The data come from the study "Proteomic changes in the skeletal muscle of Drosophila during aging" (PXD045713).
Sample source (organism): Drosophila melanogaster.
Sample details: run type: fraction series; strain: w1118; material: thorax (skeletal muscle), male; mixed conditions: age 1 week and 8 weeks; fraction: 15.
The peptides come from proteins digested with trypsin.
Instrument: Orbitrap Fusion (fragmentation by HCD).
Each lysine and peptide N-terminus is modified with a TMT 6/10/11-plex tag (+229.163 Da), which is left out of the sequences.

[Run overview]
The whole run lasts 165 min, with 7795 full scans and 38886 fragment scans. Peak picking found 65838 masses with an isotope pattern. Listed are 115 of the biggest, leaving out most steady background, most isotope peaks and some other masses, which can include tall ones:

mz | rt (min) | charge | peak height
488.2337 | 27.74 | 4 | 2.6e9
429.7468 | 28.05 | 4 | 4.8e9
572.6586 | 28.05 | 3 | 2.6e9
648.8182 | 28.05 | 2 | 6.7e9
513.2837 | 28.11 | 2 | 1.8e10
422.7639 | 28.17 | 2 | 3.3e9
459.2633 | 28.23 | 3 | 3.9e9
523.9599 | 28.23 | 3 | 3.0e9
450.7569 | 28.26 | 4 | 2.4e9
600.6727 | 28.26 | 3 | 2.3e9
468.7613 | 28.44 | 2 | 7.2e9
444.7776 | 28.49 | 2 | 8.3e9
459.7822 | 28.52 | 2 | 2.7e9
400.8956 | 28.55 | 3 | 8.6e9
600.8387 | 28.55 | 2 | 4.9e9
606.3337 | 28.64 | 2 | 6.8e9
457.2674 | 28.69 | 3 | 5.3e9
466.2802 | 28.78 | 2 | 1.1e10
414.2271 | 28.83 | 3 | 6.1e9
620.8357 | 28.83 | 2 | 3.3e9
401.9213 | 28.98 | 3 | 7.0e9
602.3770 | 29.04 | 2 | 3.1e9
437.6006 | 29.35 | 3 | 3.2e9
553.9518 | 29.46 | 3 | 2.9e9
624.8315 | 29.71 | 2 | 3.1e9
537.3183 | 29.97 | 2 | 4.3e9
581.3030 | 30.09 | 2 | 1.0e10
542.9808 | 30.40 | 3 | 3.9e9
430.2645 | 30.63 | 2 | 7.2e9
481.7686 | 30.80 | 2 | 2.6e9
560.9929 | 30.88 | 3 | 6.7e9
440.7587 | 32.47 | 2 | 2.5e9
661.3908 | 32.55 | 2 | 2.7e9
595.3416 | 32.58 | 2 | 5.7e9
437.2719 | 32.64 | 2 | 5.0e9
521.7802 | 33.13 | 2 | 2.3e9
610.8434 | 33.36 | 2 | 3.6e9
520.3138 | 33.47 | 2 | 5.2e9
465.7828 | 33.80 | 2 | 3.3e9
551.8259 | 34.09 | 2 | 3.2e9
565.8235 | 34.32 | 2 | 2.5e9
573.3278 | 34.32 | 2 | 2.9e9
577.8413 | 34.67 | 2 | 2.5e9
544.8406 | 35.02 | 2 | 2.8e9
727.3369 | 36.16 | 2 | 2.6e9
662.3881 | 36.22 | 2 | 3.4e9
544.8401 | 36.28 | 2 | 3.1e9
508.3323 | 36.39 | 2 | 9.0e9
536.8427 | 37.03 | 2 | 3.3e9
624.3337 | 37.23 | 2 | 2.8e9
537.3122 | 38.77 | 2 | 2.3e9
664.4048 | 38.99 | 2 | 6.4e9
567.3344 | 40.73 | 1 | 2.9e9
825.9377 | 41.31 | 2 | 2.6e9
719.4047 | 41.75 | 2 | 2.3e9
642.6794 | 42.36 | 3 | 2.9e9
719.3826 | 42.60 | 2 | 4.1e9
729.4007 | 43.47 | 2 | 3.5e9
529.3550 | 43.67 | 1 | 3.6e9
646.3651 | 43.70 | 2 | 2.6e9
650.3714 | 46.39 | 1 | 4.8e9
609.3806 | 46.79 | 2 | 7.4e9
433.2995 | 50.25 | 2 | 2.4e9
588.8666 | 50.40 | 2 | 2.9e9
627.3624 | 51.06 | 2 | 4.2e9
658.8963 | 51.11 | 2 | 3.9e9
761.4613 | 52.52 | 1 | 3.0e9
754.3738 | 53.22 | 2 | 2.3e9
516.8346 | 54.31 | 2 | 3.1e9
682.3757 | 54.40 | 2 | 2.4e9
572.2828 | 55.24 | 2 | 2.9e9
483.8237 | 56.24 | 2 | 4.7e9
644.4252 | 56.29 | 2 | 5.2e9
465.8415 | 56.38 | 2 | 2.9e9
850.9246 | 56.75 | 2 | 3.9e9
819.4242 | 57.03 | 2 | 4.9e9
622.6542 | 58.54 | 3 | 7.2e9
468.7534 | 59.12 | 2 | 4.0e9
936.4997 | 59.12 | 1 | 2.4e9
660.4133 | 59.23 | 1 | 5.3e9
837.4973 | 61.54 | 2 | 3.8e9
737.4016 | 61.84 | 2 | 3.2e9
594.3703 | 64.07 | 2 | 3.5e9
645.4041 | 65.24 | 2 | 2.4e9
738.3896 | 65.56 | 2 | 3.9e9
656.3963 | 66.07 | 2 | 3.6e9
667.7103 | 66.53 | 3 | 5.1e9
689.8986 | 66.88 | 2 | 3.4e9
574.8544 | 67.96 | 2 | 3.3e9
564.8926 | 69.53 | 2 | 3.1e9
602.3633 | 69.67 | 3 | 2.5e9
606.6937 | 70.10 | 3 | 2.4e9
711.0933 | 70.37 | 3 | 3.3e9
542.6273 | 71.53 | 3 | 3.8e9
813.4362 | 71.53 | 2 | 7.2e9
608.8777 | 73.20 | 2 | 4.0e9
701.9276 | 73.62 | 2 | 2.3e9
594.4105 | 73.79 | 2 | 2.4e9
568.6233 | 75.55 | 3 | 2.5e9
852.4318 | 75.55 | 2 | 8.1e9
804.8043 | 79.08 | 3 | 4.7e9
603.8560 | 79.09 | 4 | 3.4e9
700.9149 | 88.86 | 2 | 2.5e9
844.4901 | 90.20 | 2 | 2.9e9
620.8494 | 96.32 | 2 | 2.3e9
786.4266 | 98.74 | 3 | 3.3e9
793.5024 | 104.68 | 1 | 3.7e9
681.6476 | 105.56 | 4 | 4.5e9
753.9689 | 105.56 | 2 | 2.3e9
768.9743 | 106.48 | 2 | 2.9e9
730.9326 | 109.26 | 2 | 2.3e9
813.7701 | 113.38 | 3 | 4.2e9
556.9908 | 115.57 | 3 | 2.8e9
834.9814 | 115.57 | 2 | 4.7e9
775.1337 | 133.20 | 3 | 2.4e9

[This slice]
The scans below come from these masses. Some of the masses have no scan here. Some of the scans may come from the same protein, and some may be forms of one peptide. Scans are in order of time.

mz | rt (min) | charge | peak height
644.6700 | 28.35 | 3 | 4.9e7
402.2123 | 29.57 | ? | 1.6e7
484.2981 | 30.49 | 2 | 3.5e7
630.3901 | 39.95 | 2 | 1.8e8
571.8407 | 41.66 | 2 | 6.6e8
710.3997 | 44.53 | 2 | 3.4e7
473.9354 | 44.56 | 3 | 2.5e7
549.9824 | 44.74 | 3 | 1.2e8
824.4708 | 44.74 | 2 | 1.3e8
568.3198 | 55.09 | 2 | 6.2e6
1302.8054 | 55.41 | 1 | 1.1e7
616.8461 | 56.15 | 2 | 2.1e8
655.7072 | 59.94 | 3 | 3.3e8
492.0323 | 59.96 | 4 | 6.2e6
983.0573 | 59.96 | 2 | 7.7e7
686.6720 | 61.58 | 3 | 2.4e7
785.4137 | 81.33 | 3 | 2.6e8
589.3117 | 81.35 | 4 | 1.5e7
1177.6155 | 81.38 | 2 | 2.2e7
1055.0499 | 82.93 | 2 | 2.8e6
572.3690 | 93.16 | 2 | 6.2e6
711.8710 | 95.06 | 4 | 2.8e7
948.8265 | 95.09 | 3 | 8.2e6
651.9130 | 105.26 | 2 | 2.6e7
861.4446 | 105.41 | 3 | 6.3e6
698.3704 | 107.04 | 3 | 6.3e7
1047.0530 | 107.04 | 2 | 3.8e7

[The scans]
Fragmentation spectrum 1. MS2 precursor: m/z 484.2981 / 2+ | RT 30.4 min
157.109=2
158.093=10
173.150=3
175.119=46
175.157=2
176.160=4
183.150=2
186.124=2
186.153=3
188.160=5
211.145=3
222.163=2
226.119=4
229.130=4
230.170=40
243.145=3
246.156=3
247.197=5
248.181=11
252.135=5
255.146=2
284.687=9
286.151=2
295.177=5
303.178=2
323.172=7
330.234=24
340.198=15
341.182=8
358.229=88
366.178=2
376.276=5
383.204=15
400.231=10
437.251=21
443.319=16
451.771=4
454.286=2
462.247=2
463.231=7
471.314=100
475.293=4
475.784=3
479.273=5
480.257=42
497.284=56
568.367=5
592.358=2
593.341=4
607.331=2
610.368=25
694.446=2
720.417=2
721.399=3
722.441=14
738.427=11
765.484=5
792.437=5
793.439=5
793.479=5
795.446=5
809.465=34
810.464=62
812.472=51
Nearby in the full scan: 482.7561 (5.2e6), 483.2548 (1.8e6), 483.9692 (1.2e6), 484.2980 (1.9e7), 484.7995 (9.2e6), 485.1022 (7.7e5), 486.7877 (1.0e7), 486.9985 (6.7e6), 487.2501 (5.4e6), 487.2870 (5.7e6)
Peaks accounted for: y1-H2O+ 157.109 | y1-NH3+ 158.093 | y1+ 175.119 | int(LP-CO) 183.150 | int(LP) 211.145 | int(PGA) 226.119 | y2-NH3+ 229.130 | intact tag 230.170 | y2+ 246.156 | int(PPG) 252.135 | y3-NH3+ 286.151 | y3+ 303.178 | int(PPGA) 323.172 | a1+ 330.234 | b1+ 358.229 | y4-NH3+ 383.204 | y4+ 400.231 | a2+ 443.319 | b2-NH3+ 454.286 | b2+ 471.314 | precursor-H2O++ 475.293 | precursor-NH3++ 475.784 | y5-NH3+ 480.257 | y5+ 497.284 | b3+ 568.367 | y6-NH3+ 593.341 | y6+ 610.368 | a5+ 694.446 | b5+ 722.441 | a6+ 765.484 | b6+ 793.479
Peptide call: QLPPGAR [0.99]

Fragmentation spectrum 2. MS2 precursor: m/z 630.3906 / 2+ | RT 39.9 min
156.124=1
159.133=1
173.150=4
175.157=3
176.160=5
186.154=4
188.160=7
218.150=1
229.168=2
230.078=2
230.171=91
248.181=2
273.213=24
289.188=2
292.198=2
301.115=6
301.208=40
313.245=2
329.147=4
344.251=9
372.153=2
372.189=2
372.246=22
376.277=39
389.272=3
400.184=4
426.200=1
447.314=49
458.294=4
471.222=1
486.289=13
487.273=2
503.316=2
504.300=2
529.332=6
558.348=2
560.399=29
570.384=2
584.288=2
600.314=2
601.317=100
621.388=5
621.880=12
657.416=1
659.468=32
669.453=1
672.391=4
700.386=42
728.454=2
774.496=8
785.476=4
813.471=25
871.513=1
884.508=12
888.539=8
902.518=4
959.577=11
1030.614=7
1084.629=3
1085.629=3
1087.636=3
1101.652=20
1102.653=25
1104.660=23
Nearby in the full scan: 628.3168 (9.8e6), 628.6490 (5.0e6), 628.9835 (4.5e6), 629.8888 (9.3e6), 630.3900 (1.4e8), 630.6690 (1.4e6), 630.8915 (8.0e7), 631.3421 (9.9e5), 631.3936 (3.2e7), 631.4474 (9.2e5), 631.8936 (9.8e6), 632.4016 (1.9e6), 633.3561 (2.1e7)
Peaks accounted for: int(ND) 230.078 | intact tag 230.171 | a1+ 273.213 | int(AND) 301.115 | b1+ 301.208 | int(NDV) 329.147 | a2+ 344.251 | b2+ 372.246 | y1+ 376.277 | int(ANDV) 400.184 | y2+ 447.314 | a3+ 458.294 | b3+ 486.289 | y3+ 560.399 | b4-NH3+ 584.288 | b4+ 601.317 | precursor-H2O++ 621.388 | precursor-NH3++ 621.880 | y4+ 659.468 | a5+ 672.391 | b5+ 700.386 | y5+ 774.496 | a6+ 785.476 | b6+ 813.471 | y6-NH3+ 871.513 | b7+ 884.508 | y6+ 888.539 | y7+ 959.577
Peptide call: AANDVIAK [0.99]

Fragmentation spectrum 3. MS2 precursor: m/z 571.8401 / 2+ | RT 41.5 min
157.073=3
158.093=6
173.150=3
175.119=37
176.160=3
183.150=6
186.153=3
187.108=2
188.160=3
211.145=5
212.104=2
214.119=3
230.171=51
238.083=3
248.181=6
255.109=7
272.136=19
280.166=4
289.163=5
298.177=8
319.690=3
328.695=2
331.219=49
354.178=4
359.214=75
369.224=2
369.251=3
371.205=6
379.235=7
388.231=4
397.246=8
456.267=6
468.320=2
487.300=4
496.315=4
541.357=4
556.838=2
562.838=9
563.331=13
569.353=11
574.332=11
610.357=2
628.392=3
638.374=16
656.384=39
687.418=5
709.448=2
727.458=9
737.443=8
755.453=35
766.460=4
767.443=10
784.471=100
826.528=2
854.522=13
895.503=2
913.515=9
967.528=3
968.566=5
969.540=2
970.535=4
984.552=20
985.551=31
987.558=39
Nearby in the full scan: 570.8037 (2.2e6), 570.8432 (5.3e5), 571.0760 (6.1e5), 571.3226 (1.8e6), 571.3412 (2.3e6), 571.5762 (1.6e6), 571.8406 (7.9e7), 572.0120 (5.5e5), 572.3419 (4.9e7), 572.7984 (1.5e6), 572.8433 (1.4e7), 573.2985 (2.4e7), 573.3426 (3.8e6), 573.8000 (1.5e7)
Peaks accounted for: y1-NH3+ 158.093 | y1+ 175.119 | int(PL-CO) 183.150 | int(SV) 187.108 | int(PL) 211.145 | int(VN) 214.119 | intact tag 230.171 | y2-NH3+ 272.136 | int(PLS-H2O) 280.166 | y2+ 289.163 | int(PLS) 298.177 | a1+ 331.219 | b1+ 359.214 | y3-NH3+ 371.205 | y3+ 388.231 | int(PLSV) 397.246 | b2+ 456.267 | y4+ 487.300 | int(PLSVV) 496.315 | a3+ 541.357 | precursor-H2O++ 562.838 | precursor-NH3++ 563.331 | b3+ 569.353 | y5+ 574.332 | int(PLSVVN) 610.357 | a4+ 628.392 | b4-H2O+ 638.374 | b4+ 656.384 | y6+ 687.418 | a5+ 727.458 | b5-H2O+ 737.443 | b5+ 755.453 | y7-H2O+ 766.460 | y7-NH3+ 767.443 | y7+ 784.471 | a6+ 826.528 | b6+ 854.522 | b7+ 968.566
Peptide call: EPLSVVNR [0.99]

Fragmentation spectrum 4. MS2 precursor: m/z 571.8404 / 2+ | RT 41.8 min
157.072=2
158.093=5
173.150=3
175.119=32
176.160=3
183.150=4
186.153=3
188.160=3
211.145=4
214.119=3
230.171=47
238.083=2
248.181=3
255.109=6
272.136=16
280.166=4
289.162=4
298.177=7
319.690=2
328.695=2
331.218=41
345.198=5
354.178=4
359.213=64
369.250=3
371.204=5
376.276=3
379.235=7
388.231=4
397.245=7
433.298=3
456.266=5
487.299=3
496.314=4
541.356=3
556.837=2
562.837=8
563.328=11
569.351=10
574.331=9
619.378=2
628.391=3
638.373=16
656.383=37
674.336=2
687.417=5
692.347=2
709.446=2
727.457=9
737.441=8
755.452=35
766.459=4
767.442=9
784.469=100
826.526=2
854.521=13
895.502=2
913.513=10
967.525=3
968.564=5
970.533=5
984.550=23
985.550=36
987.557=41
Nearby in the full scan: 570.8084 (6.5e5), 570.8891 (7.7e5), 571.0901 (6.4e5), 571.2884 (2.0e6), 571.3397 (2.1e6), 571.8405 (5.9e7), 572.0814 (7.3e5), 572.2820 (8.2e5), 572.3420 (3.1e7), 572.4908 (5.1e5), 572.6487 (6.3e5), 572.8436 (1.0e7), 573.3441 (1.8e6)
The same precursor as scan 3 and at about the same time. Shared peaks include scan 3's b7+, y1+, y2+, y3+, y4+, y5+, y6+ and y7+.
Peaks accounted for: y1-NH3+ 158.093 | y1+ 175.119 | int(PL-CO) 183.150 | int(PL) 211.145 | int(VN) 214.119 | intact tag 230.171 | y2-NH3+ 272.136 | int(PLS-H2O) 280.166 | y2+ 289.162 | int(PLS) 298.177 | a1+ 331.218 | b1+ 359.213 | y3-NH3+ 371.204 | y3+ 388.231 | int(PLSV) 397.245 | b2+ 456.266 | y4+ 487.299 | int(PLSVV) 496.314 | a3+ 541.356 | precursor-H2O++ 562.837 | precursor-NH3++ 563.328 | b3+ 569.351 | y5+ 574.331 | a4+ 628.391 | b4-H2O+ 638.373 | b4+ 656.383 | y6+ 687.417 | a5+ 727.457 | b5-H2O+ 737.441 | b5+ 755.452 | y7-H2O+ 766.459 | y7-NH3+ 767.442 | y7+ 784.469 | a6+ 826.526 | b6+ 854.521 | b7+ 968.564
Peptide call: EPLSVVNR [0.99]

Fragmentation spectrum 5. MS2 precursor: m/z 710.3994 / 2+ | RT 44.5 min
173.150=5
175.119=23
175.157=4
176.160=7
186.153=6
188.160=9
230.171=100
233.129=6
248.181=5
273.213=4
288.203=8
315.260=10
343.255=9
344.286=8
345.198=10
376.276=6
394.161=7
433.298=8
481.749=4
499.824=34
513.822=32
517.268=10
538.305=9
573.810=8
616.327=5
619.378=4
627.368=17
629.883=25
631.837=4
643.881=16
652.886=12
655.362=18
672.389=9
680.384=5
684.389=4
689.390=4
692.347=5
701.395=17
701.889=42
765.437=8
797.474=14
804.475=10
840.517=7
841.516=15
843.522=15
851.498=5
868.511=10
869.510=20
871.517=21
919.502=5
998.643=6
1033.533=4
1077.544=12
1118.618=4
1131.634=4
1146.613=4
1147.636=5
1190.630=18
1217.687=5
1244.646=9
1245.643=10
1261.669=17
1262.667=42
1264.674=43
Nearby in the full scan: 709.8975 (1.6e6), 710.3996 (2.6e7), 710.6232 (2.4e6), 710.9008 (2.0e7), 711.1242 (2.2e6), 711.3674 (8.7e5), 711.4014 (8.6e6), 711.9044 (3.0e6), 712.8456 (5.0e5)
Peaks accounted for: y1+ 175.119 | intact tag 230.171 | b1+ 345.198 | b6++ 481.749 | b7++ 517.268 | y9++ 538.305 | b8++ 573.810 | b3+ 616.327 | precursor-H2O++ 701.395 | precursor-NH3++ 701.889 | y7+ 804.475 | y8+ 919.502 | b7+ 1033.533 | a8+ 1118.618 | b8+ 1146.613
Peptide call: DRDQFAALVR [0.99]

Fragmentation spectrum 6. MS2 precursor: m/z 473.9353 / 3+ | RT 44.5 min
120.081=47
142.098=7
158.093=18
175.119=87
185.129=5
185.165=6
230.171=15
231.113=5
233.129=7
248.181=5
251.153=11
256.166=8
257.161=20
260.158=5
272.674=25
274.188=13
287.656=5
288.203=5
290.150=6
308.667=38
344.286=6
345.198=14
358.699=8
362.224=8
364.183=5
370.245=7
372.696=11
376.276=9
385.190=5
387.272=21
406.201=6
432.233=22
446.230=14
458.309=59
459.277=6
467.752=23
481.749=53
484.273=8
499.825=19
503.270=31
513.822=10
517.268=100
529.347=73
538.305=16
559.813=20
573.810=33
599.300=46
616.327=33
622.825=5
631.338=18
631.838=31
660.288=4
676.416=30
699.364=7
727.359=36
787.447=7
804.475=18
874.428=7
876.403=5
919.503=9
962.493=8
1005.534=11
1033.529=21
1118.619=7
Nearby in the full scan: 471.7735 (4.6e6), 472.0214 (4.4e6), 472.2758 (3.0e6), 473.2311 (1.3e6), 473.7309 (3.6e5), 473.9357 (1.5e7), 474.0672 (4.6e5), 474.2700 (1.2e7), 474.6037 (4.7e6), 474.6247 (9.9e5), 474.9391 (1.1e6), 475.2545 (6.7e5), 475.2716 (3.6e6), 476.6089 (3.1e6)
Same neutral mass as scan 5, at another charge and at about the same time. Shared peaks include that scan's b6++, b7+, b7++, b8++, y1+, y7+, y8+ and y9++.
Peaks accounted for: imm F 120.081 | y1-NH3+ 158.093 | y1+ 175.119 | int(AL) 185.129 | intact tag 230.171 | b2++ 251.153 | int(AAL) 256.166 | y2-NH3+ 257.161 | y2+ 274.188 | int(FAA) 290.150 | b3++ 308.667 | b1+ 345.198 | b4-NH3++ 364.183 | y3-NH3+ 370.245 | b4++ 372.696 | y3+ 387.272 | b5++ 446.230 | y4+ 458.309 | b6++ 481.749 | b2-NH3+ 484.273 | b7++ 517.268 | y5+ 529.347 | y9++ 538.305 | b8++ 573.810 | b3-NH3+ 599.300 | b3+ 616.327 | y6+ 676.416 | b4-NH3+ 727.359 | y7-NH3+ 787.447 | y7+ 804.475 | b5-NH3+ 874.428 | y8+ 919.503 | b6+ 962.493 | a7+ 1005.534 | b7+ 1033.529
Peptide call: DRDQFAALVR [0.99]

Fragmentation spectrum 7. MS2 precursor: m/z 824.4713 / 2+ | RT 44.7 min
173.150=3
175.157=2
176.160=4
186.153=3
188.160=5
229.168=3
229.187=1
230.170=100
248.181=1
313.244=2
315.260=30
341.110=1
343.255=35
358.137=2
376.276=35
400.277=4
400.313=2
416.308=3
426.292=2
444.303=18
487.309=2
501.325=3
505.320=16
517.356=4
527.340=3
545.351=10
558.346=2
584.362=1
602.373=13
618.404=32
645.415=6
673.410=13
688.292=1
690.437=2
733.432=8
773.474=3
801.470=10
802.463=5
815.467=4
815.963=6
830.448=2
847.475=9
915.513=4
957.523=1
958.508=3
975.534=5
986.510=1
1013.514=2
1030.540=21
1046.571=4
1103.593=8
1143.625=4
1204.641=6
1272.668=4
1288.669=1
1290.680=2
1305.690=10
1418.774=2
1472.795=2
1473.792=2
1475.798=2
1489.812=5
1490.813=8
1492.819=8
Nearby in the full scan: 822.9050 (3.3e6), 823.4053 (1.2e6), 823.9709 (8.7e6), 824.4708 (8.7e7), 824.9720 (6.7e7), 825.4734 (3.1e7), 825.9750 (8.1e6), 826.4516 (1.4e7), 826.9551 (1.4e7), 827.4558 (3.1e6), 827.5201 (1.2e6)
Peaks accounted for: intact tag 230.170 | a1+ 315.260 | b1+ 343.255 | int(QND) 358.137 | y1+ 376.276 | a2+ 416.308 | b2-H2O+ 426.292 | b2+ 444.303 | y2-H2O+ 487.309 | y2+ 505.320 | a3+ 517.356 | b3-H2O+ 527.340 | b3+ 545.351 | b4-H2O+ 584.362 | b4+ 602.373 | y3+ 618.404 | a5+ 645.415 | b5+ 673.410 | y4+ 733.432 | a6+ 773.474 | b6+ 801.470 | precursor-H2O++ 815.467 | precursor-NH3++ 815.963 | y5-NH3+ 830.448 | y5+ 847.475 | b7+ 915.513 | y6-H2O+ 957.523 | y6-NH3+ 958.508 | y6+ 975.534 | b8-NH3+ 1013.514 | b8+ 1030.540 | y7+ 1046.571 | y8+ 1103.593 | b9+ 1143.625 | y9+ 1204.641 | b10+ 1272.668 | y10-NH3+ 1288.669 | y10+ 1305.690
Peptide call: ITTGAQNDLEK [0.99]

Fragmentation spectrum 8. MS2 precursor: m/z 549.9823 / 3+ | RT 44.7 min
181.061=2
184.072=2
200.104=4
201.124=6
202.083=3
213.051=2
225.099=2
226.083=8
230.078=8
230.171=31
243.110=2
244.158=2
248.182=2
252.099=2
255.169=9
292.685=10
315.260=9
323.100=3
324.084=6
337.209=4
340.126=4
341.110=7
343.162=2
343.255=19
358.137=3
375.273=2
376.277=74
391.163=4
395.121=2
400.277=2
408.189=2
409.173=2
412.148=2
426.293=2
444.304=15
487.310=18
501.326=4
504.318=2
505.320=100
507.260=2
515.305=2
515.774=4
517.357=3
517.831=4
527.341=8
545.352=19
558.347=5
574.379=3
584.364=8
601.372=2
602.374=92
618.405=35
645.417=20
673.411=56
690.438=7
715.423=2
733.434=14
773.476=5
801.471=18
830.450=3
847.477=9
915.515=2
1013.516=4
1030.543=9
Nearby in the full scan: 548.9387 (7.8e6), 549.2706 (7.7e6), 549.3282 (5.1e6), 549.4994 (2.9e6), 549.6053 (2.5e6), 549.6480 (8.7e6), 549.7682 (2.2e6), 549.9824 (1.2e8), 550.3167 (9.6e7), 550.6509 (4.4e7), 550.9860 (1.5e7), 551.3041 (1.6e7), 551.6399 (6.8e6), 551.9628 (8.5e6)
Same neutral mass as scan 7, at another charge and at about the same time. Shared peaks include scan 7's b6+, b7+, b8+, y1+, y2+, y3+, y4+ and y5+.
Peaks accounted for: int(AQ) 200.104 | int(ND-CO) 202.083 | int(ND) 230.078 | intact tag 230.171 | int(QN) 243.110 | y2-H2O++ 244.158 | a1+ 315.260 | int(NDL) 343.162 | b1+ 343.255 | int(QND) 358.137 | y1+ 376.277 | b2-H2O+ 426.293 | b2+ 444.304 | y2-H2O+ 487.310 | y2+ 505.320 | a3+ 517.357 | b3-H2O+ 527.341 | b3+ 545.352 | a4+ 574.379 | b4-H2O+ 584.364 | b4+ 602.374 | y3+ 618.405 | a5+ 645.417 | b5+ 673.411 | y4-H2O+ 715.423 | y4+ 733.434 | a6+ 773.476 | b6+ 801.471 | y5-NH3+ 830.450 | y5+ 847.477 | b7+ 915.515 | b8-NH3+ 1013.516 | b8+ 1030.543
Peptide call: ITTGAQNDLEK [0.99]

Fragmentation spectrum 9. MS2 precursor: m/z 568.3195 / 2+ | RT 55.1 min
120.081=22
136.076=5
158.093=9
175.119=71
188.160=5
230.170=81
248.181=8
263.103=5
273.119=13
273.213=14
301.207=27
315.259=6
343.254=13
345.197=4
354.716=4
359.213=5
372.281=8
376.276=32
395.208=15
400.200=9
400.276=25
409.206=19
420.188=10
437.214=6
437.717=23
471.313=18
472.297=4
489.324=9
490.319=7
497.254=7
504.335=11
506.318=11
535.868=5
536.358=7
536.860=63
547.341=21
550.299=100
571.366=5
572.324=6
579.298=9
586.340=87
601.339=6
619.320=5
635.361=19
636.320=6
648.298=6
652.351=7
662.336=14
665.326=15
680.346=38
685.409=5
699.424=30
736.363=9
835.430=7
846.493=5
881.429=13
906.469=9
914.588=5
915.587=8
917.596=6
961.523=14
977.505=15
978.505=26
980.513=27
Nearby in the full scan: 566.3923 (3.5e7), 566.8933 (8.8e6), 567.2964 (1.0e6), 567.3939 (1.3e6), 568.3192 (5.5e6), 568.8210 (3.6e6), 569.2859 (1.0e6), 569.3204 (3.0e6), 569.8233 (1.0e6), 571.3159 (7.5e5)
Peaks accounted for: imm F 120.081 | y1-NH3+ 158.093 | y1+ 175.119 | intact tag 230.170 | int(FD) 263.103 | y2-NH3+ 273.119 | a1+ 273.213 | b1+ 301.207 | a2+ 372.281 | b2+ 400.276 | y3-NH3+ 420.188 | y3+ 437.214 | b3+ 471.313 | y4+ 550.299 | b4+ 586.340 | y5-NH3+ 648.298 | y5+ 665.326 | b5+ 699.424 | y6+ 736.363 | y7+ 835.430 | b6+ 846.493 | b7+ 961.523
Peptide call: AVADLFDR [0.99]

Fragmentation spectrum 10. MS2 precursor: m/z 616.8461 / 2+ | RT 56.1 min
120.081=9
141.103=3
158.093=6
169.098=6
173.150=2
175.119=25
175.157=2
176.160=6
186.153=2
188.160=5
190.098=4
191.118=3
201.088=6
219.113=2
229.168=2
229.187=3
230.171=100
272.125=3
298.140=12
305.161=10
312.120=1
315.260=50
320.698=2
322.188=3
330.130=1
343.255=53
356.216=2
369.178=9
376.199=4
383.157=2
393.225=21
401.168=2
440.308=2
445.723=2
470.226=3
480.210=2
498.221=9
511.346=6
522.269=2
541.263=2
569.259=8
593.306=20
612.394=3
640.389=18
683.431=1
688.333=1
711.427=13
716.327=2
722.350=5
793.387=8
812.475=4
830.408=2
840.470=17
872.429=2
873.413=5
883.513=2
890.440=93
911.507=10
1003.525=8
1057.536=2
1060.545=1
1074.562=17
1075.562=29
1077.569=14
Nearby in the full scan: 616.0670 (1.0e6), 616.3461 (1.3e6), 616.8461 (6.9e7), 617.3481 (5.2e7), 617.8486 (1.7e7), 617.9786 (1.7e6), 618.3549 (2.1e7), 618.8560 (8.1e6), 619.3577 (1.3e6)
Peaks accounted for: imm F 120.081 | int(PA-CO) 141.103 | y1-NH3+ 158.093 | int(PA) 169.098 | y1+ 175.119 | int(AF-CO) 191.118 | int(AE) 201.088 | int(AF) 219.113 | intact tag 230.171 | int(AEA) 272.125 | int(PAE) 298.140 | y2-NH3+ 305.161 | int(EAE-H2O) 312.120 | a1+ 315.260 | y2+ 322.188 | int(EAE) 330.130 | b1+ 343.255 | int(PAEA) 369.178 | y3-NH3+ 376.199 | y3+ 393.225 | int(AEAE) 401.168 | b2+ 440.308 | y8++ 445.723 | int(PAEAE) 498.221 | b3+ 511.346 | y4+ 522.269 | int(PAEAEA) 569.259 | y5+ 593.306 | a4+ 612.394 | b4+ 640.389 | a5+ 683.431 | b5+ 711.427 | y6+ 722.350 | y7+ 793.387 | a6+ 812.475 | b6+ 840.470 | y8-H2O+ 872.429 | y8-NH3+ 873.413 | a7+ 883.513 | y8+ 890.440 | b7+ 911.507
Peptide call: LPAEAEAFR [0.99]

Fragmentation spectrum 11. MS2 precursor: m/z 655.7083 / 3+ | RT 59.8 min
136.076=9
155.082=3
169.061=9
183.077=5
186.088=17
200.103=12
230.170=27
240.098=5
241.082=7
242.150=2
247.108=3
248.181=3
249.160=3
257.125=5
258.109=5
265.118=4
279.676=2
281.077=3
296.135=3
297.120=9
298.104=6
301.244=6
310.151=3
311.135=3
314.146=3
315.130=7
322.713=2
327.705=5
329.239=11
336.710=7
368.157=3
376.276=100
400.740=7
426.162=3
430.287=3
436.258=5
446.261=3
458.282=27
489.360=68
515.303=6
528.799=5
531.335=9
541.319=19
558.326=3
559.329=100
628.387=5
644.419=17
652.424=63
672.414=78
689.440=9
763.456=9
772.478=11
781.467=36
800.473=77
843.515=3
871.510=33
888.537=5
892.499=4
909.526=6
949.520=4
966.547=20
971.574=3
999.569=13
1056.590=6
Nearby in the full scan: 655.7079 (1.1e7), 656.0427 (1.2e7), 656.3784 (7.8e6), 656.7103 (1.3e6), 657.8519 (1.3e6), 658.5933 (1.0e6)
Peaks accounted for: imm Y 136.076 | int(QG) 186.088 | int(QA) 200.103 | intact tag 230.170 | int(QE-H2O) 240.098 | int(IQ) 242.150 | int(AQG) 257.125 | int(QE) 258.109 | int(GQE-H2O) 297.120 | a1+ 301.244 | int(QGQ) 314.146 | int(GQE) 315.130 | b1+ 329.239 | y1+ 376.276 | a2+ 430.287 | y5-H2O++ 446.261 | b2+ 458.282 | y2+ 489.360 | a3+ 531.335 | b3-H2O+ 541.319 | b3+ 559.329 | a4+ 644.419 | y3+ 652.424 | b4+ 672.414 | y4-H2O+ 763.456 | a5+ 772.478 | y4+ 781.467 | b5+ 800.473 | a6+ 843.515 | b6+ 871.510 | y5-NH3+ 892.499 | y5+ 909.526 | y6-NH3+ 949.520 | y6+ 966.547 | a7+ 971.574 | b7+ 999.569 | b8+ 1056.590
Peptide call: VETIQAQGQEYIK [0.99]

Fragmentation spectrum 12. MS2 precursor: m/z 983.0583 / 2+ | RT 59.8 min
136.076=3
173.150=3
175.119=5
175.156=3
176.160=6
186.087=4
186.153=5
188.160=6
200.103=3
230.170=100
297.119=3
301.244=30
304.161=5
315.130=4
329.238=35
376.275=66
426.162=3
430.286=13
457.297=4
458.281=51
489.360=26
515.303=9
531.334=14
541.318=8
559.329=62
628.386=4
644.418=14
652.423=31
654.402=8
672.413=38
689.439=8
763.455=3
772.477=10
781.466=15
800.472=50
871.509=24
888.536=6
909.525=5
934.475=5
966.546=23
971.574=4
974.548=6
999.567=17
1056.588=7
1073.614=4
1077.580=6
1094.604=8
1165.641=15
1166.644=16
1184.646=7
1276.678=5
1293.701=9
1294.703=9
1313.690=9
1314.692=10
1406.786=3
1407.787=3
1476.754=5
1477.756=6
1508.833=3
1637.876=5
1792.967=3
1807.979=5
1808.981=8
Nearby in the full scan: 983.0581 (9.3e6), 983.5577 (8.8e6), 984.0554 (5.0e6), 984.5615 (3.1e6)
Same neutral mass as scan 11, in a different charge state and at about the same time. Recurring here: that scan's b7+, b8+, y1+, y2+, y3+, y4+, y5+ and y6+.
Peaks accounted for: imm Y 136.076 | int(QG) 186.087 | int(QA) 200.103 | intact tag 230.170 | int(GQE-H2O) 297.119 | a1+ 301.244 | int(GQE) 315.130 | b1+ 329.238 | y1+ 376.275 | a2+ 430.286 | b2+ 458.281 | y2+ 489.360 | a3+ 531.334 | b3-H2O+ 541.318 | b3+ 559.329 | a4+ 644.418 | y3+ 652.423 | b4-H2O+ 654.402 | b4+ 672.413 | y4-H2O+ 763.455 | a5+ 772.477 | y4+ 781.466 | b5+ 800.472 | b6+ 871.509 | y5+ 909.525 | y6+ 966.546 | a7+ 971.574 | precursor-NH3++ 974.548 | b7+ 999.567 | b8+ 1056.588 | y7-NH3+ 1077.580 | y7+ 1094.604 | y8+ 1165.641 | b9-H2O+ 1166.644 | b9+ 1184.646 | y9-NH3+ 1276.678 | y9+ 1293.701 | y9+ isotope 1294.703 | b10+ 1313.690 | b10+ isotope 1314.692 | y10+ 1406.786 | y10+ isotope 1407.787 | b11+ 1476.754 | b11+ isotope 1477.756
Peptide call: VETIQAQGQEYIK [0.99]

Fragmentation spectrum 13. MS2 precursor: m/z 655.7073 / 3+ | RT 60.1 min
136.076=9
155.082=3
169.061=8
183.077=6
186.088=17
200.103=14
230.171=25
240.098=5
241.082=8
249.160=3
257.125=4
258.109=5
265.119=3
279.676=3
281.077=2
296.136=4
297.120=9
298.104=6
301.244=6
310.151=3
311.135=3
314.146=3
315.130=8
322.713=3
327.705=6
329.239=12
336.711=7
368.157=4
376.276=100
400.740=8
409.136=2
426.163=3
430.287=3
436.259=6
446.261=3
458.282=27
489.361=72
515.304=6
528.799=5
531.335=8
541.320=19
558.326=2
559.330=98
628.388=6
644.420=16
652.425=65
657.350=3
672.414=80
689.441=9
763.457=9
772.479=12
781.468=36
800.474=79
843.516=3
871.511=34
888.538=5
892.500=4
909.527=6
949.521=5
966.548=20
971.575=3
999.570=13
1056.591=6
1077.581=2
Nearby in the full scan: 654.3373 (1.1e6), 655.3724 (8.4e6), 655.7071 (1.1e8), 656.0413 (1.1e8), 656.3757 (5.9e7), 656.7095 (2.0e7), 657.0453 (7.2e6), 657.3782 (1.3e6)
The same neutral mass as scan 12, in a different charge state and at about the same time. The peaks in common include scan 12's b7+, b8+, y1+, y2+, y3+, y4+, y5+ and y6+.
Peaks accounted for: imm Y 136.076 | int(QG) 186.088 | int(QA) 200.103 | intact tag 230.171 | int(QE-H2O) 240.098 | int(AQG) 257.125 | int(QE) 258.109 | int(GQE-H2O) 297.120 | a1+ 301.244 | int(QGQ) 314.146 | int(GQE) 315.130 | b1+ 329.239 | y1+ 376.276 | a2+ 430.287 | y5-H2O++ 446.261 | b2+ 458.282 | y2+ 489.361 | a3+ 531.335 | b3-H2O+ 541.320 | b3+ 559.330 | a4+ 644.420 | y3+ 652.425 | b4+ 672.414 | y4-H2O+ 763.457 | a5+ 772.479 | y4+ 781.468 | b5+ 800.474 | a6+ 843.516 | b6+ 871.511 | y5-NH3+ 892.500 | y5+ 909.527 | y6-NH3+ 949.521 | y6+ 966.548 | a7+ 971.575 | b7+ 999.570 | b8+ 1056.591 | y7-NH3+ 1077.581
Peptide call: VETIQAQGQEYIK [0.99]

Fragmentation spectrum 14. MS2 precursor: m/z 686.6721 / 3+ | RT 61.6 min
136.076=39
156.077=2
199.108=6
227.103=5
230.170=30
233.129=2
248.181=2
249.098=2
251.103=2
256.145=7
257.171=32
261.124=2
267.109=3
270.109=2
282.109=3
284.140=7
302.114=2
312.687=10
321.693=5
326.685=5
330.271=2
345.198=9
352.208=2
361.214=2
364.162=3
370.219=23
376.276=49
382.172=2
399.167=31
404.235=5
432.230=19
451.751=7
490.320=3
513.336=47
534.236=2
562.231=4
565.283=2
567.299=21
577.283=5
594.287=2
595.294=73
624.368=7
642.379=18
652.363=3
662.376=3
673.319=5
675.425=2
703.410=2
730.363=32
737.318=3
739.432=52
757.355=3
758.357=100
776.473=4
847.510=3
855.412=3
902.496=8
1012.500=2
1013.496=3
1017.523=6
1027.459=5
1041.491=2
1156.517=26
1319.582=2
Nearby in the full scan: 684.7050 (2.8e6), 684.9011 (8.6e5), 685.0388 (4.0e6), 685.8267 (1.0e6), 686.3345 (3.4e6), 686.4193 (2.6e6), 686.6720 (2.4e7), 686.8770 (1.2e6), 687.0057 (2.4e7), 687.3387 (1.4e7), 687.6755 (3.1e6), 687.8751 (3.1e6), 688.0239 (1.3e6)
Peaks accounted for: imm Y 136.076 | int(PE-CO) 199.108 | int(PE) 227.103 | intact tag 230.170 | int(YP-CO) 233.129 | int(EH-H2O) 249.098 | int(SY) 251.103 | int(PW-CO) 256.145 | y2++ 257.171 | int(YP) 261.124 | int(EH) 267.109 | int(PW) 284.140 | int(WD) 302.114 | y3-H2O++ 312.687 | y3++ 321.693 | b1+ 345.198 | y4-H2O++ 361.214 | int(PEH) 364.162 | y4++ 370.219 | y1+ 376.276 | int(PWD) 399.167 | a2+ 404.235 | b2+ 432.230 | y5++ 451.751 | y2+ 513.336 | int(YPWD) 562.231 | a3+ 567.299 | b3-H2O+ 577.283 | b3+ 595.294 | y3-H2O+ 624.368 | y3+ 642.379 | a4+ 730.363 | y4+ 739.432 | b4+ 758.357 | b5+ 855.412 | y5+ 902.496 | a6+ 1013.496 | y6+ 1017.523 | b6+ 1041.491 | b7+ 1156.517 | b8+ 1319.582
Peptide call: DSYYPWDYPEHK [0.99]
Another precursor seems to contribute: MM(+15.99)NDPLEHATGIEK (3+, m/z 687.36): y4+ 675.425 | b4+ 737.318 | y5+ 776.473 | y6+ 847.510

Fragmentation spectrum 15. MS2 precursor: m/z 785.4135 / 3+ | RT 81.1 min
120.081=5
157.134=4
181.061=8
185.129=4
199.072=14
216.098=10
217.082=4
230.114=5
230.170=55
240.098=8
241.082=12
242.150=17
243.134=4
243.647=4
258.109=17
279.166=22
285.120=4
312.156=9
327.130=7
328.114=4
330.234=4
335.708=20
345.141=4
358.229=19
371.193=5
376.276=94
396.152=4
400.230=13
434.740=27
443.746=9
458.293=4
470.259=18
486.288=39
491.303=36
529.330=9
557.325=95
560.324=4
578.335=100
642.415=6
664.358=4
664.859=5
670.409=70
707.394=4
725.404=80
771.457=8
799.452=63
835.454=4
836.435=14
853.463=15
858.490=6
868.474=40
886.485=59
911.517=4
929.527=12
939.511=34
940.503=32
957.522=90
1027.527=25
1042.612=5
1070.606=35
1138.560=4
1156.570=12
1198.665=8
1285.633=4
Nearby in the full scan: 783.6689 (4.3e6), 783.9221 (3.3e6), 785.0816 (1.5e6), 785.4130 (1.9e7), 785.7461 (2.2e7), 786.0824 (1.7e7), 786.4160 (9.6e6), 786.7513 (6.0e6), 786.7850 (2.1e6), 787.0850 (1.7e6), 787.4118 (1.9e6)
Peaks accounted for: imm F 120.081 | int(AL-CO) 157.134 | int(AL) 185.129 | int(ES-H2O) 199.072 | int(SQ) 216.098 | int(ES) 217.082 | int(QE-CO) 230.114 | intact tag 230.170 | int(QE-H2O) 240.098 | int(LQ) 242.150 | int(LE) 243.134 | int(QE) 258.109 | int(QES-H2O) 327.130 | a1+ 330.234 | int(QES) 345.141 | b1+ 358.229 | int(LQE) 371.193 | y1+ 376.276 | a2+ 458.293 | b2+ 486.288 | y2+ 491.303 | a3+ 529.330 | b3+ 557.325 | y3-H2O+ 560.324 | y3+ 578.335 | a4+ 642.415 | b4+ 670.409 | y4-H2O+ 707.394 | y4+ 725.404 | a5+ 771.457 | b5+ 799.452 | y5-H2O+ 835.454 | y5-NH3+ 836.435 | y5+ 853.463 | a6+ 858.490 | b6-H2O+ 868.474 | b6+ 886.485 | a7+ 929.527 | b7-H2O+ 939.511 | y6+ 940.503 | b7+ 957.522 | y7+ 1027.527 | a8+ 1042.612 | b8+ 1070.606 | y8-H2O+ 1138.560 | y8+ 1156.570 | b9+ 1198.665
Peptide call: QQALESALQESSQFSDK [0.99]

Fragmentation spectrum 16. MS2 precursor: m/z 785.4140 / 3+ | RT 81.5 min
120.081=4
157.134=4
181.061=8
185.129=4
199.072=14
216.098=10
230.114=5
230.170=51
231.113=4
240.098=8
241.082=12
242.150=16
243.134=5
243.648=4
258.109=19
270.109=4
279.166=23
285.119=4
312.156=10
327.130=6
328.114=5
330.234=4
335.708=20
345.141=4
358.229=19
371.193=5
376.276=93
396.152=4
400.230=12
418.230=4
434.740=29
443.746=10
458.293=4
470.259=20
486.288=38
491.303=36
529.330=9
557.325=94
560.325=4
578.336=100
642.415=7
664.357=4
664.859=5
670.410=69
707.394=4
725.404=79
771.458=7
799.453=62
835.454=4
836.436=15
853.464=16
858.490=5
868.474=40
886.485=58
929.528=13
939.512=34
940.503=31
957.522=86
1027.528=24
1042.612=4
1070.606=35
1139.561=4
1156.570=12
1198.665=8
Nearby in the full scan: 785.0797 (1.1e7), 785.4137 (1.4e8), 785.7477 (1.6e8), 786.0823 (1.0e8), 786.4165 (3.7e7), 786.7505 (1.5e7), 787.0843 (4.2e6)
Same precursor as scan 15 and at about the same time. Recurring here: that scan's y1+, y2+, y3+, y4+, y5+, y6+, y7+ and y8+.
Peaks accounted for: imm F 120.081 | int(AL-CO) 157.134 | int(AL) 185.129 | int(SQ) 216.098 | int(QE-CO) 230.114 | intact tag 230.170 | int(QE-H2O) 240.098 | int(LQ) 242.150 | int(LE) 243.134 | int(QE) 258.109 | int(QES-H2O) 327.130 | a1+ 330.234 | int(QES) 345.141 | b1+ 358.229 | int(LQE) 371.193 | y1+ 376.276 | y5-H2O++ 418.230 | a2+ 458.293 | b2+ 486.288 | y2+ 491.303 | a3+ 529.330 | b3+ 557.325 | y3-H2O+ 560.325 | y3+ 578.336 | a4+ 642.415 | b4+ 670.410 | y4-H2O+ 707.394 | y4+ 725.404 | a5+ 771.458 | b5+ 799.453 | y5-H2O+ 835.454 | y5-NH3+ 836.436 | y5+ 853.464 | a6+ 858.490 | b6-H2O+ 868.474 | b6+ 886.485 | a7+ 929.528 | b7-H2O+ 939.512 | y6+ 940.503 | b7+ 957.522 | y7+ 1027.528 | a8+ 1042.612 | b8+ 1070.606 | y8+ 1156.570 | b9+ 1198.665
Peptide call: QQALESALQESSQFSDK [0.99]

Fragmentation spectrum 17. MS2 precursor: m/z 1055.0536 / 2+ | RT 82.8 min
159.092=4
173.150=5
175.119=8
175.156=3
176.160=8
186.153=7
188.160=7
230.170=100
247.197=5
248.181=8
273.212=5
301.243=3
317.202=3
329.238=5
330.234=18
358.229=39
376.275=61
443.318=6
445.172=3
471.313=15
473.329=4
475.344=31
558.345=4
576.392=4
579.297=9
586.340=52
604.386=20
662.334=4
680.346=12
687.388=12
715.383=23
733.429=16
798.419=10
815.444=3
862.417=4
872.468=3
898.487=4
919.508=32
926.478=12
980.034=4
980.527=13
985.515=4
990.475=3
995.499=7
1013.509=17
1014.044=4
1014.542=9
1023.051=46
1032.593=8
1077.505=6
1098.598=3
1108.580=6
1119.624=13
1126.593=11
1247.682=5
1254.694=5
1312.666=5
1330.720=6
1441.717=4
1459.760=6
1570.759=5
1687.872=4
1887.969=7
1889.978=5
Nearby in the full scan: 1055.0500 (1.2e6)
Peaks accounted for: imm W 159.092 | intact tag 230.170 | a1+ 330.234 | b1+ 358.229 | y1+ 376.275 | a2+ 443.318 | int(WEE) 445.172 | b2+ 471.313 | y2+ 475.344 | a3+ 558.345 | b3+ 586.340 | y3+ 604.386 | a4+ 687.388 | b4+ 715.383 | y4+ 733.429 | b5-CH4SO+ 798.419 | b5+ 862.417 | y5+ 919.508 | b6-CH4SO+ 926.478 | b6+ 990.475 | b7-CH4SO+ 1013.509 | precursor-CH4SO++ 1023.051 | y6+ 1032.593 | b7+ 1077.505 | y7+ 1119.624 | b8-CH4SO+ 1126.593 | y8+ 1247.682 | b9-CH4SO+ 1312.666 | y9-CH4SO+ 1330.720 | b10-CH4SO+ 1441.717 | y10-CH4SO+ 1459.760 | b11-CH4SO+ 1570.759 | y12-CH4SO+ 1687.872
Peptide call: QLDEM(+15.99)QSIWEEVK [0.99]

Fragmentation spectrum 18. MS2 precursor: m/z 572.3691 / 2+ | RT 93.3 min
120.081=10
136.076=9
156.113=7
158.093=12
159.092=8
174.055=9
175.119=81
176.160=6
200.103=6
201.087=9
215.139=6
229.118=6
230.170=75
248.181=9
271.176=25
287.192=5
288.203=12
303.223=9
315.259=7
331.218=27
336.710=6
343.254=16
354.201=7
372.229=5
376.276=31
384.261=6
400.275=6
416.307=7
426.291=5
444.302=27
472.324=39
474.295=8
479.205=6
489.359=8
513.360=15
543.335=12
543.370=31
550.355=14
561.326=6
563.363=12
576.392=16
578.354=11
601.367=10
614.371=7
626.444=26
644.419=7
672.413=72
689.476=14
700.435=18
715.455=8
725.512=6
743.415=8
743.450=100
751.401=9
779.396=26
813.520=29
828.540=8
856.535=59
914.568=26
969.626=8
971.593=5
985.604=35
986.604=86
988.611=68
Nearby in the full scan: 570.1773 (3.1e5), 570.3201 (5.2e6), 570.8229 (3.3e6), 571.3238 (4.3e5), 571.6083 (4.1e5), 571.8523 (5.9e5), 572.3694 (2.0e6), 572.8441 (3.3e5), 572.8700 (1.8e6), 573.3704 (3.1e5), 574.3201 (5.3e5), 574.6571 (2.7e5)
Peaks accounted for: y1-NH3+ 158.093 | y1+ 175.119 | int(EA) 201.087 | int(VE) 229.118 | intact tag 230.170 | y2-NH3+ 271.176 | y2+ 288.203 | a1+ 303.223 | b1+ 331.218 | y3-NH3+ 384.261 | a2+ 416.307 | b2-H2O+ 426.291 | b2+ 444.302 | y4+ 472.324 | b3+ 543.370 | precursor-H2O++ 563.363 | y5+ 601.367 | a4+ 644.419 | b4+ 672.413 | y6+ 700.435 | a5+ 715.455 | b5+ 743.450 | y7+ 813.520 | a6+ 828.540 | b6+ 856.535 | b7+ 969.626
Peptide call: TIVEALLR [0.99]

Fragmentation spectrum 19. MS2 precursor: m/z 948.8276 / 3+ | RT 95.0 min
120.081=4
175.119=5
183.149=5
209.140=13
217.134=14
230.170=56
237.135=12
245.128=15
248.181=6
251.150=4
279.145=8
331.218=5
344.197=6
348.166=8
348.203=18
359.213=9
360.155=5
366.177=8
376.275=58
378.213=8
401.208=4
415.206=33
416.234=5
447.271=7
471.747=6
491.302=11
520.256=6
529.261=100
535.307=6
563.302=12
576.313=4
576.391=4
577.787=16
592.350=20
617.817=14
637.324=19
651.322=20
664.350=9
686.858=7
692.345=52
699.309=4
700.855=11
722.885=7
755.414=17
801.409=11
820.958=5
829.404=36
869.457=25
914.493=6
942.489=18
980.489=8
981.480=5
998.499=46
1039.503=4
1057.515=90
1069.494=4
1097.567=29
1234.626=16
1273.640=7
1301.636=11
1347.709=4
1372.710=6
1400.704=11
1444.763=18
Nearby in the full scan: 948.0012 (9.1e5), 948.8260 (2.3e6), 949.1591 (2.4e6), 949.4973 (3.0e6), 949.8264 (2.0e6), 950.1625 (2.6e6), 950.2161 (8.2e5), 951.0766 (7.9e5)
Peaks accounted for: imm F 120.081 | int(HV-CO) 209.140 | int(PF-CO) 217.134 | intact tag 230.170 | int(HV) 237.135 | int(PF) 245.128 | int(HL) 251.150 | a1+ 331.218 | int(PFV) 344.197 | int(PIH) 348.203 | b1+ 359.213 | int(DPF) 360.155 | int(HLD) 366.177 | y1+ 376.275 | y4++ 378.213 | b5++ 415.206 | b2+ 416.234 | int(VPIH) 447.271 | b6++ 471.747 | y2+ 491.302 | b7-H2O++ 520.256 | b7++ 529.261 | a3+ 535.307 | b3+ 563.302 | int(PIHVE) 576.313 | b8++ 577.787 | y3+ 592.350 | y8++ 617.817 | b9++ 651.322 | a4+ 664.350 | b4+ 692.345 | b10++ 700.855 | y10++ 722.885 | y4+ 755.414 | a5+ 801.409 | b5+ 829.404 | y5+ 869.457 | a6+ 914.493 | b6+ 942.489 | y6-H2O+ 980.489 | y6-NH3+ 981.480 | y6+ 998.499 | b7-H2O+ 1039.503 | b7+ 1057.515 | y7+ 1097.567 | y8+ 1234.626 | a9+ 1273.640 | b9+ 1301.636 | y9+ 1347.709 | a10+ 1372.710 | b10+ 1400.704 | y10+ 1444.763
Peptide call: EGFEHLDPFVPIHVENYTDK [0.99]

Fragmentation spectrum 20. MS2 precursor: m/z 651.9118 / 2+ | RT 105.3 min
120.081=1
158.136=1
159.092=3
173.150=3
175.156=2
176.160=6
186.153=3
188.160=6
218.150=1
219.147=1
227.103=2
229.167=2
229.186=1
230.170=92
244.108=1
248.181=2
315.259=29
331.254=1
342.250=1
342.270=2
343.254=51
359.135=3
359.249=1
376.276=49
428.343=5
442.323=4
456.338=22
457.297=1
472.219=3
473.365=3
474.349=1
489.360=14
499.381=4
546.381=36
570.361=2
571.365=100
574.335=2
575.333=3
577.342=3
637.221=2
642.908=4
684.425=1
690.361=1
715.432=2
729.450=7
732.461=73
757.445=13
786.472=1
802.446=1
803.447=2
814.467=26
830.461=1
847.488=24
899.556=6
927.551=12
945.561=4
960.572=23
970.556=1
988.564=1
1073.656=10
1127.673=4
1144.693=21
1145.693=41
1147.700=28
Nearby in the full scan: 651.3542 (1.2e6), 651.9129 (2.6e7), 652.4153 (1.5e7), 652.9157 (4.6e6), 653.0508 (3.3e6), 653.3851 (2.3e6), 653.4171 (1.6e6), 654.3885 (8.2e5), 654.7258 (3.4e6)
Peaks accounted for: imm W 159.092 | intact tag 230.170 | int(WG) 244.108 | a1+ 315.259 | b1+ 343.254 | int(DWG) 359.135 | y1-NH3+ 359.249 | y1+ 376.276 | a2+ 428.343 | b2+ 456.338 | int(LDWG) 472.219 | y2+ 489.360 | y3+ 546.381 | b3+ 571.365 | precursor-H2O++ 642.908 | y4-NH3+ 715.432 | a4+ 729.450 | y4+ 732.461 | b4+ 757.445 | a5+ 786.472 | b5+ 814.467 | y5-NH3+ 830.461 | y5+ 847.488 | a6+ 899.556 | b6+ 927.551 | y6+ 960.572
Peptide call: LLDWGIK [0.99]

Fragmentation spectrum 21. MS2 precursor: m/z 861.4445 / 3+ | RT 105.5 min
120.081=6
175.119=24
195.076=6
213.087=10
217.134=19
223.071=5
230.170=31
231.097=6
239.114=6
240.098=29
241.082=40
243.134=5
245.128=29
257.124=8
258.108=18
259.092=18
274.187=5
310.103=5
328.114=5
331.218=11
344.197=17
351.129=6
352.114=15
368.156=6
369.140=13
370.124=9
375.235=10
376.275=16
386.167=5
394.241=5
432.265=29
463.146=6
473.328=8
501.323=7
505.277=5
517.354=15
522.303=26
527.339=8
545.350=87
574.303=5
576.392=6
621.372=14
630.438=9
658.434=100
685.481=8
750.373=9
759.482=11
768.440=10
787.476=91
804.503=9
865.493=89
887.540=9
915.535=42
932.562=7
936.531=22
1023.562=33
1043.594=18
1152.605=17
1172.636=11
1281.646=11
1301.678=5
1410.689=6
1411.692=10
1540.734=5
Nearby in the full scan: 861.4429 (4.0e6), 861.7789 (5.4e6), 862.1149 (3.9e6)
Peaks accounted for: imm F 120.081 | y1+ 175.119 | int(PF-CO) 217.134 | intact tag 230.170 | int(EE-CO) 231.097 | int(EQ-H2O) 240.098 | int(EE-H2O) 241.082 | int(LE) 243.134 | int(PF) 245.128 | int(QQ) 257.124 | int(EQ) 258.108 | int(EE) 259.092 | y2+ 274.187 | b1+ 331.218 | int(PFV) 344.197 | int(EQQ-H2O) 368.156 | y3+ 375.235 | int(EQQ) 386.167 | b2+ 432.265 | y4-NH3+ 505.277 | a3+ 517.354 | y4+ 522.303 | b3-H2O+ 527.339 | b3+ 545.350 | y5+ 621.372 | a4+ 630.438 | b4+ 658.434 | a5+ 759.482 | y6+ 768.440 | b5+ 787.476 | y7+ 865.493 | a6+ 887.540 | b6+ 915.535 | y8+ 936.531 | y9+ 1023.562 | b7+ 1043.594 | y10+ 1152.605 | b8+ 1172.636 | y11+ 1281.646 | b9+ 1301.678 | y12+ 1410.689 | y12+ isotope 1411.692
Peptide call: TTLLEQQEEEESAPFVFTVR [0.99]

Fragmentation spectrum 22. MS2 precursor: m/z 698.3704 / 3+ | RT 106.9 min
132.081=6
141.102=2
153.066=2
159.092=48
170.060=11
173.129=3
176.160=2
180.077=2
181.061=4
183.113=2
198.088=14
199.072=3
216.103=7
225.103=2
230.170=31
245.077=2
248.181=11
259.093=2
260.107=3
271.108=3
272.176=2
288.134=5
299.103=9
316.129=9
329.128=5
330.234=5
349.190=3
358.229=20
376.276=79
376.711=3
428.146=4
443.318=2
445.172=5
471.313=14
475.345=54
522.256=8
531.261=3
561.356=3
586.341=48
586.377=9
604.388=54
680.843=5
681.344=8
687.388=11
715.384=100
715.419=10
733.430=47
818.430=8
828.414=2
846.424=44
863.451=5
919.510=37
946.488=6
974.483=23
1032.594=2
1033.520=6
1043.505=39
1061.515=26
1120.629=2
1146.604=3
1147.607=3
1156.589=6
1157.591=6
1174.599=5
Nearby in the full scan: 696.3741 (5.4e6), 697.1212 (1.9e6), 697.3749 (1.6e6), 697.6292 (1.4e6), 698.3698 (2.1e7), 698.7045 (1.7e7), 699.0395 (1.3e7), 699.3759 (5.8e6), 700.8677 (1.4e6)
Relative to scan 17, the neutral mass is about 16.00 Da lighter. Recurring here: that scan's b3+, b4+, y1+, y2+, y3+, y4+, y5+ and y6+. Moved by the same mass: that scan's b5+ to 846.424, b6+ to 974.483, b7+ to 1061.515.
Peaks accounted for: imm W 159.092 | intact tag 230.170 | int(DE) 245.077 | int(EE) 259.093 | int(MQ) 260.107 | int(WE-CO) 288.134 | int(WE) 316.129 | a1+ 330.234 | b1+ 358.229 | y1+ 376.276 | a2+ 443.318 | int(WEE) 445.172 | b2+ 471.313 | y2+ 475.345 | b3+ 586.341 | y3-H2O+ 586.377 | y3+ 604.388 | a4+ 687.388 | b4+ 715.384 | y4-H2O+ 715.419 | y4+ 733.430 | a5+ 818.430 | b5-H2O+ 828.414 | b5+ 846.424 | y5+ 919.510 | a6+ 946.488 | b6+ 974.483 | y6+ 1032.594 | a7+ 1033.520 | b7-H2O+ 1043.505 | b7+ 1061.515 | a8+ 1146.604 | a8+ isotope 1147.607 | b8-H2O+ 1156.589 | b8-H2O+ isotope 1157.591 | b8+ 1174.599
Peptide call: QLDEMQSIWEEVK [0.99]

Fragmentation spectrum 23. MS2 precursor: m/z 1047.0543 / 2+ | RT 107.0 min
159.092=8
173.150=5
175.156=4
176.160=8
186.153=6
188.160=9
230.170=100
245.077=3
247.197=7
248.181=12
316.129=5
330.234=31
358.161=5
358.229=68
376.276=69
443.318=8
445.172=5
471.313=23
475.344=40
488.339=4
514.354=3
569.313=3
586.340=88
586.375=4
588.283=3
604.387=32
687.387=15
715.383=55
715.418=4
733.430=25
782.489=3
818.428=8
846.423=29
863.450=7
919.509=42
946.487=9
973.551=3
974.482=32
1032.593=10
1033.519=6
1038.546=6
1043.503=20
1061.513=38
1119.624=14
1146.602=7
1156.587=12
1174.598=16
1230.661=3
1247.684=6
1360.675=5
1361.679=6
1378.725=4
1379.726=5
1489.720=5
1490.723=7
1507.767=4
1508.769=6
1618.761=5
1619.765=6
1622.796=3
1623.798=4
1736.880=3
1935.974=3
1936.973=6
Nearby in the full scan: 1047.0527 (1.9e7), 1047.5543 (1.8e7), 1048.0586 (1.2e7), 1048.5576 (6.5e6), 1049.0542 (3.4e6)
Same neutral mass as scan 22, at another charge and at about the same time. Shared peaks include scan 22's b7+, b8+, y1+, y2+, y3+, y4+, y5+ and y6+.
Peaks accounted for: imm W 159.092 | intact tag 230.170 | int(DE) 245.077 | int(WE) 316.129 | a1+ 330.234 | int(LDE) 358.161 | b1+ 358.229 | y1+ 376.276 | a2+ 443.318 | int(WEE) 445.172 | b2+ 471.313 | y2+ 475.344 | b3-NH3+ 569.313 | b3+ 586.340 | y3-H2O+ 586.375 | y3+ 604.387 | a4+ 687.387 | b4+ 715.383 | y4-H2O+ 715.418 | y4+ 733.430 | a5+ 818.428 | b5+ 846.423 | y5+ 919.509 | a6+ 946.487 | b6+ 974.482 | y6+ 1032.593 | a7+ 1033.519 | precursor-NH3++ 1038.546 | b7-H2O+ 1043.503 | b7+ 1061.513 | y7+ 1119.624 | a8+ 1146.602 | b8-H2O+ 1156.587 | b8+ 1174.598 | y8-NH3+ 1230.661 | y8+ 1247.684 | b9+ 1360.675 | b9+ isotope 1361.679 | y9+ 1378.725 | y9+ isotope 1379.726 | b10+ 1489.720 | b10+ isotope 1490.723 | y10+ 1507.767 | y10+ isotope 1508.769 | b11+ 1618.761 | b11+ isotope 1619.765 | y11+ 1622.796 | y11+ isotope 1623.798
Peptide call: QLDEMQSIWEEVK [0.99]

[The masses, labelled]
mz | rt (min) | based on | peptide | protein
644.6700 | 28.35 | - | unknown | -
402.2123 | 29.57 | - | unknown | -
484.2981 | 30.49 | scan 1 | QLPPGAR | shot
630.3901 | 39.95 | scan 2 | AANDVIAK | shot
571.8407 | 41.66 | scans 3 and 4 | EPLSVVNR | shot
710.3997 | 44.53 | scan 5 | DRDQFAALVR | Flo2
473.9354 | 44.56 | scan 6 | DRDQFAALVR | Flo2
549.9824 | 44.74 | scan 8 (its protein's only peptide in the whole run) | ITTGAQNDLEK | Spg7 (rests on one peptide)
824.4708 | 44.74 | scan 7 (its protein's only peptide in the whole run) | ITTGAQNDLEK | Spg7 (rests on one peptide)
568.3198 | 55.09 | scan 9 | AVADLFDR | shot
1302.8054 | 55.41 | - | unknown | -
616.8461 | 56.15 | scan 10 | LPAEAEAFR | Flo2
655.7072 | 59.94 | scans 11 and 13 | VETIQAQGQEYIK | shot
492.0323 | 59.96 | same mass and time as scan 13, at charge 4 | VETIQAQGQEYIK | shot
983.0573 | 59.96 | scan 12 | VETIQAQGQEYIK | shot
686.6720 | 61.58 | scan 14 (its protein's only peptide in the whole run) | DSYYPWDYPEHK | RE31024p (C7LAB3) (rests on one peptide)
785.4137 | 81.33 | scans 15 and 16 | QQALESALQESSQFSDK | shot
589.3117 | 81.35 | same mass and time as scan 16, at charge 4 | QQALESALQESSQFSDK | shot
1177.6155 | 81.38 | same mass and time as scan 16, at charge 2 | QQALESALQESSQFSDK | shot
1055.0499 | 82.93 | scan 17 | QLDEM(+15.99)QSIWEEVK | shot
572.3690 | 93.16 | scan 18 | TIVEALLR | Arms
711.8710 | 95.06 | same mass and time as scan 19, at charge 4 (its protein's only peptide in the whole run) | EGFEHLDPFVPIHVENYTDK | mRpS29 (rests on one peptide)
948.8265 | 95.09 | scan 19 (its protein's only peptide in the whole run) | EGFEHLDPFVPIHVENYTDK | mRpS29 (rests on one peptide)
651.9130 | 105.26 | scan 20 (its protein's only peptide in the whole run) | LLDWGIK | Dbp80 (rests on one peptide)
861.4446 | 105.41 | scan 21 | TTLLEQQEEEESAPFVFTVR | Arms
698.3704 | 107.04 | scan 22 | QLDEMQSIWEEVK | shot
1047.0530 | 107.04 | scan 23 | QLDEMQSIWEEVK | shot

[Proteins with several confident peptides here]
- Scans 1, 2, 3, 4, 9, 11, 12, 13, 15, 16, 17, 22 and 23: 7 peptides of Short stop, isoform H (shot, A1Z9J3). These scans cover residues 7189-7205, 7260-7267, 7499-7506, 7694-7706, 8048-8060, 8251-8257 and 8414-8421 of its 8805 residues.
- Scans 5, 6 and 10: 2 peptides of Flotillin-2 (Flo2, O61492). These scans cover residues 139-148 and 301-309 of its 438 residues.
- Scans 18 and 21: 2 peptides of Ankyrin repeat-rich membrane spanning, isoform P (Arms, Q9W2I0). These scans cover residues 547-554 and 1622-1641 of its 1642 residues.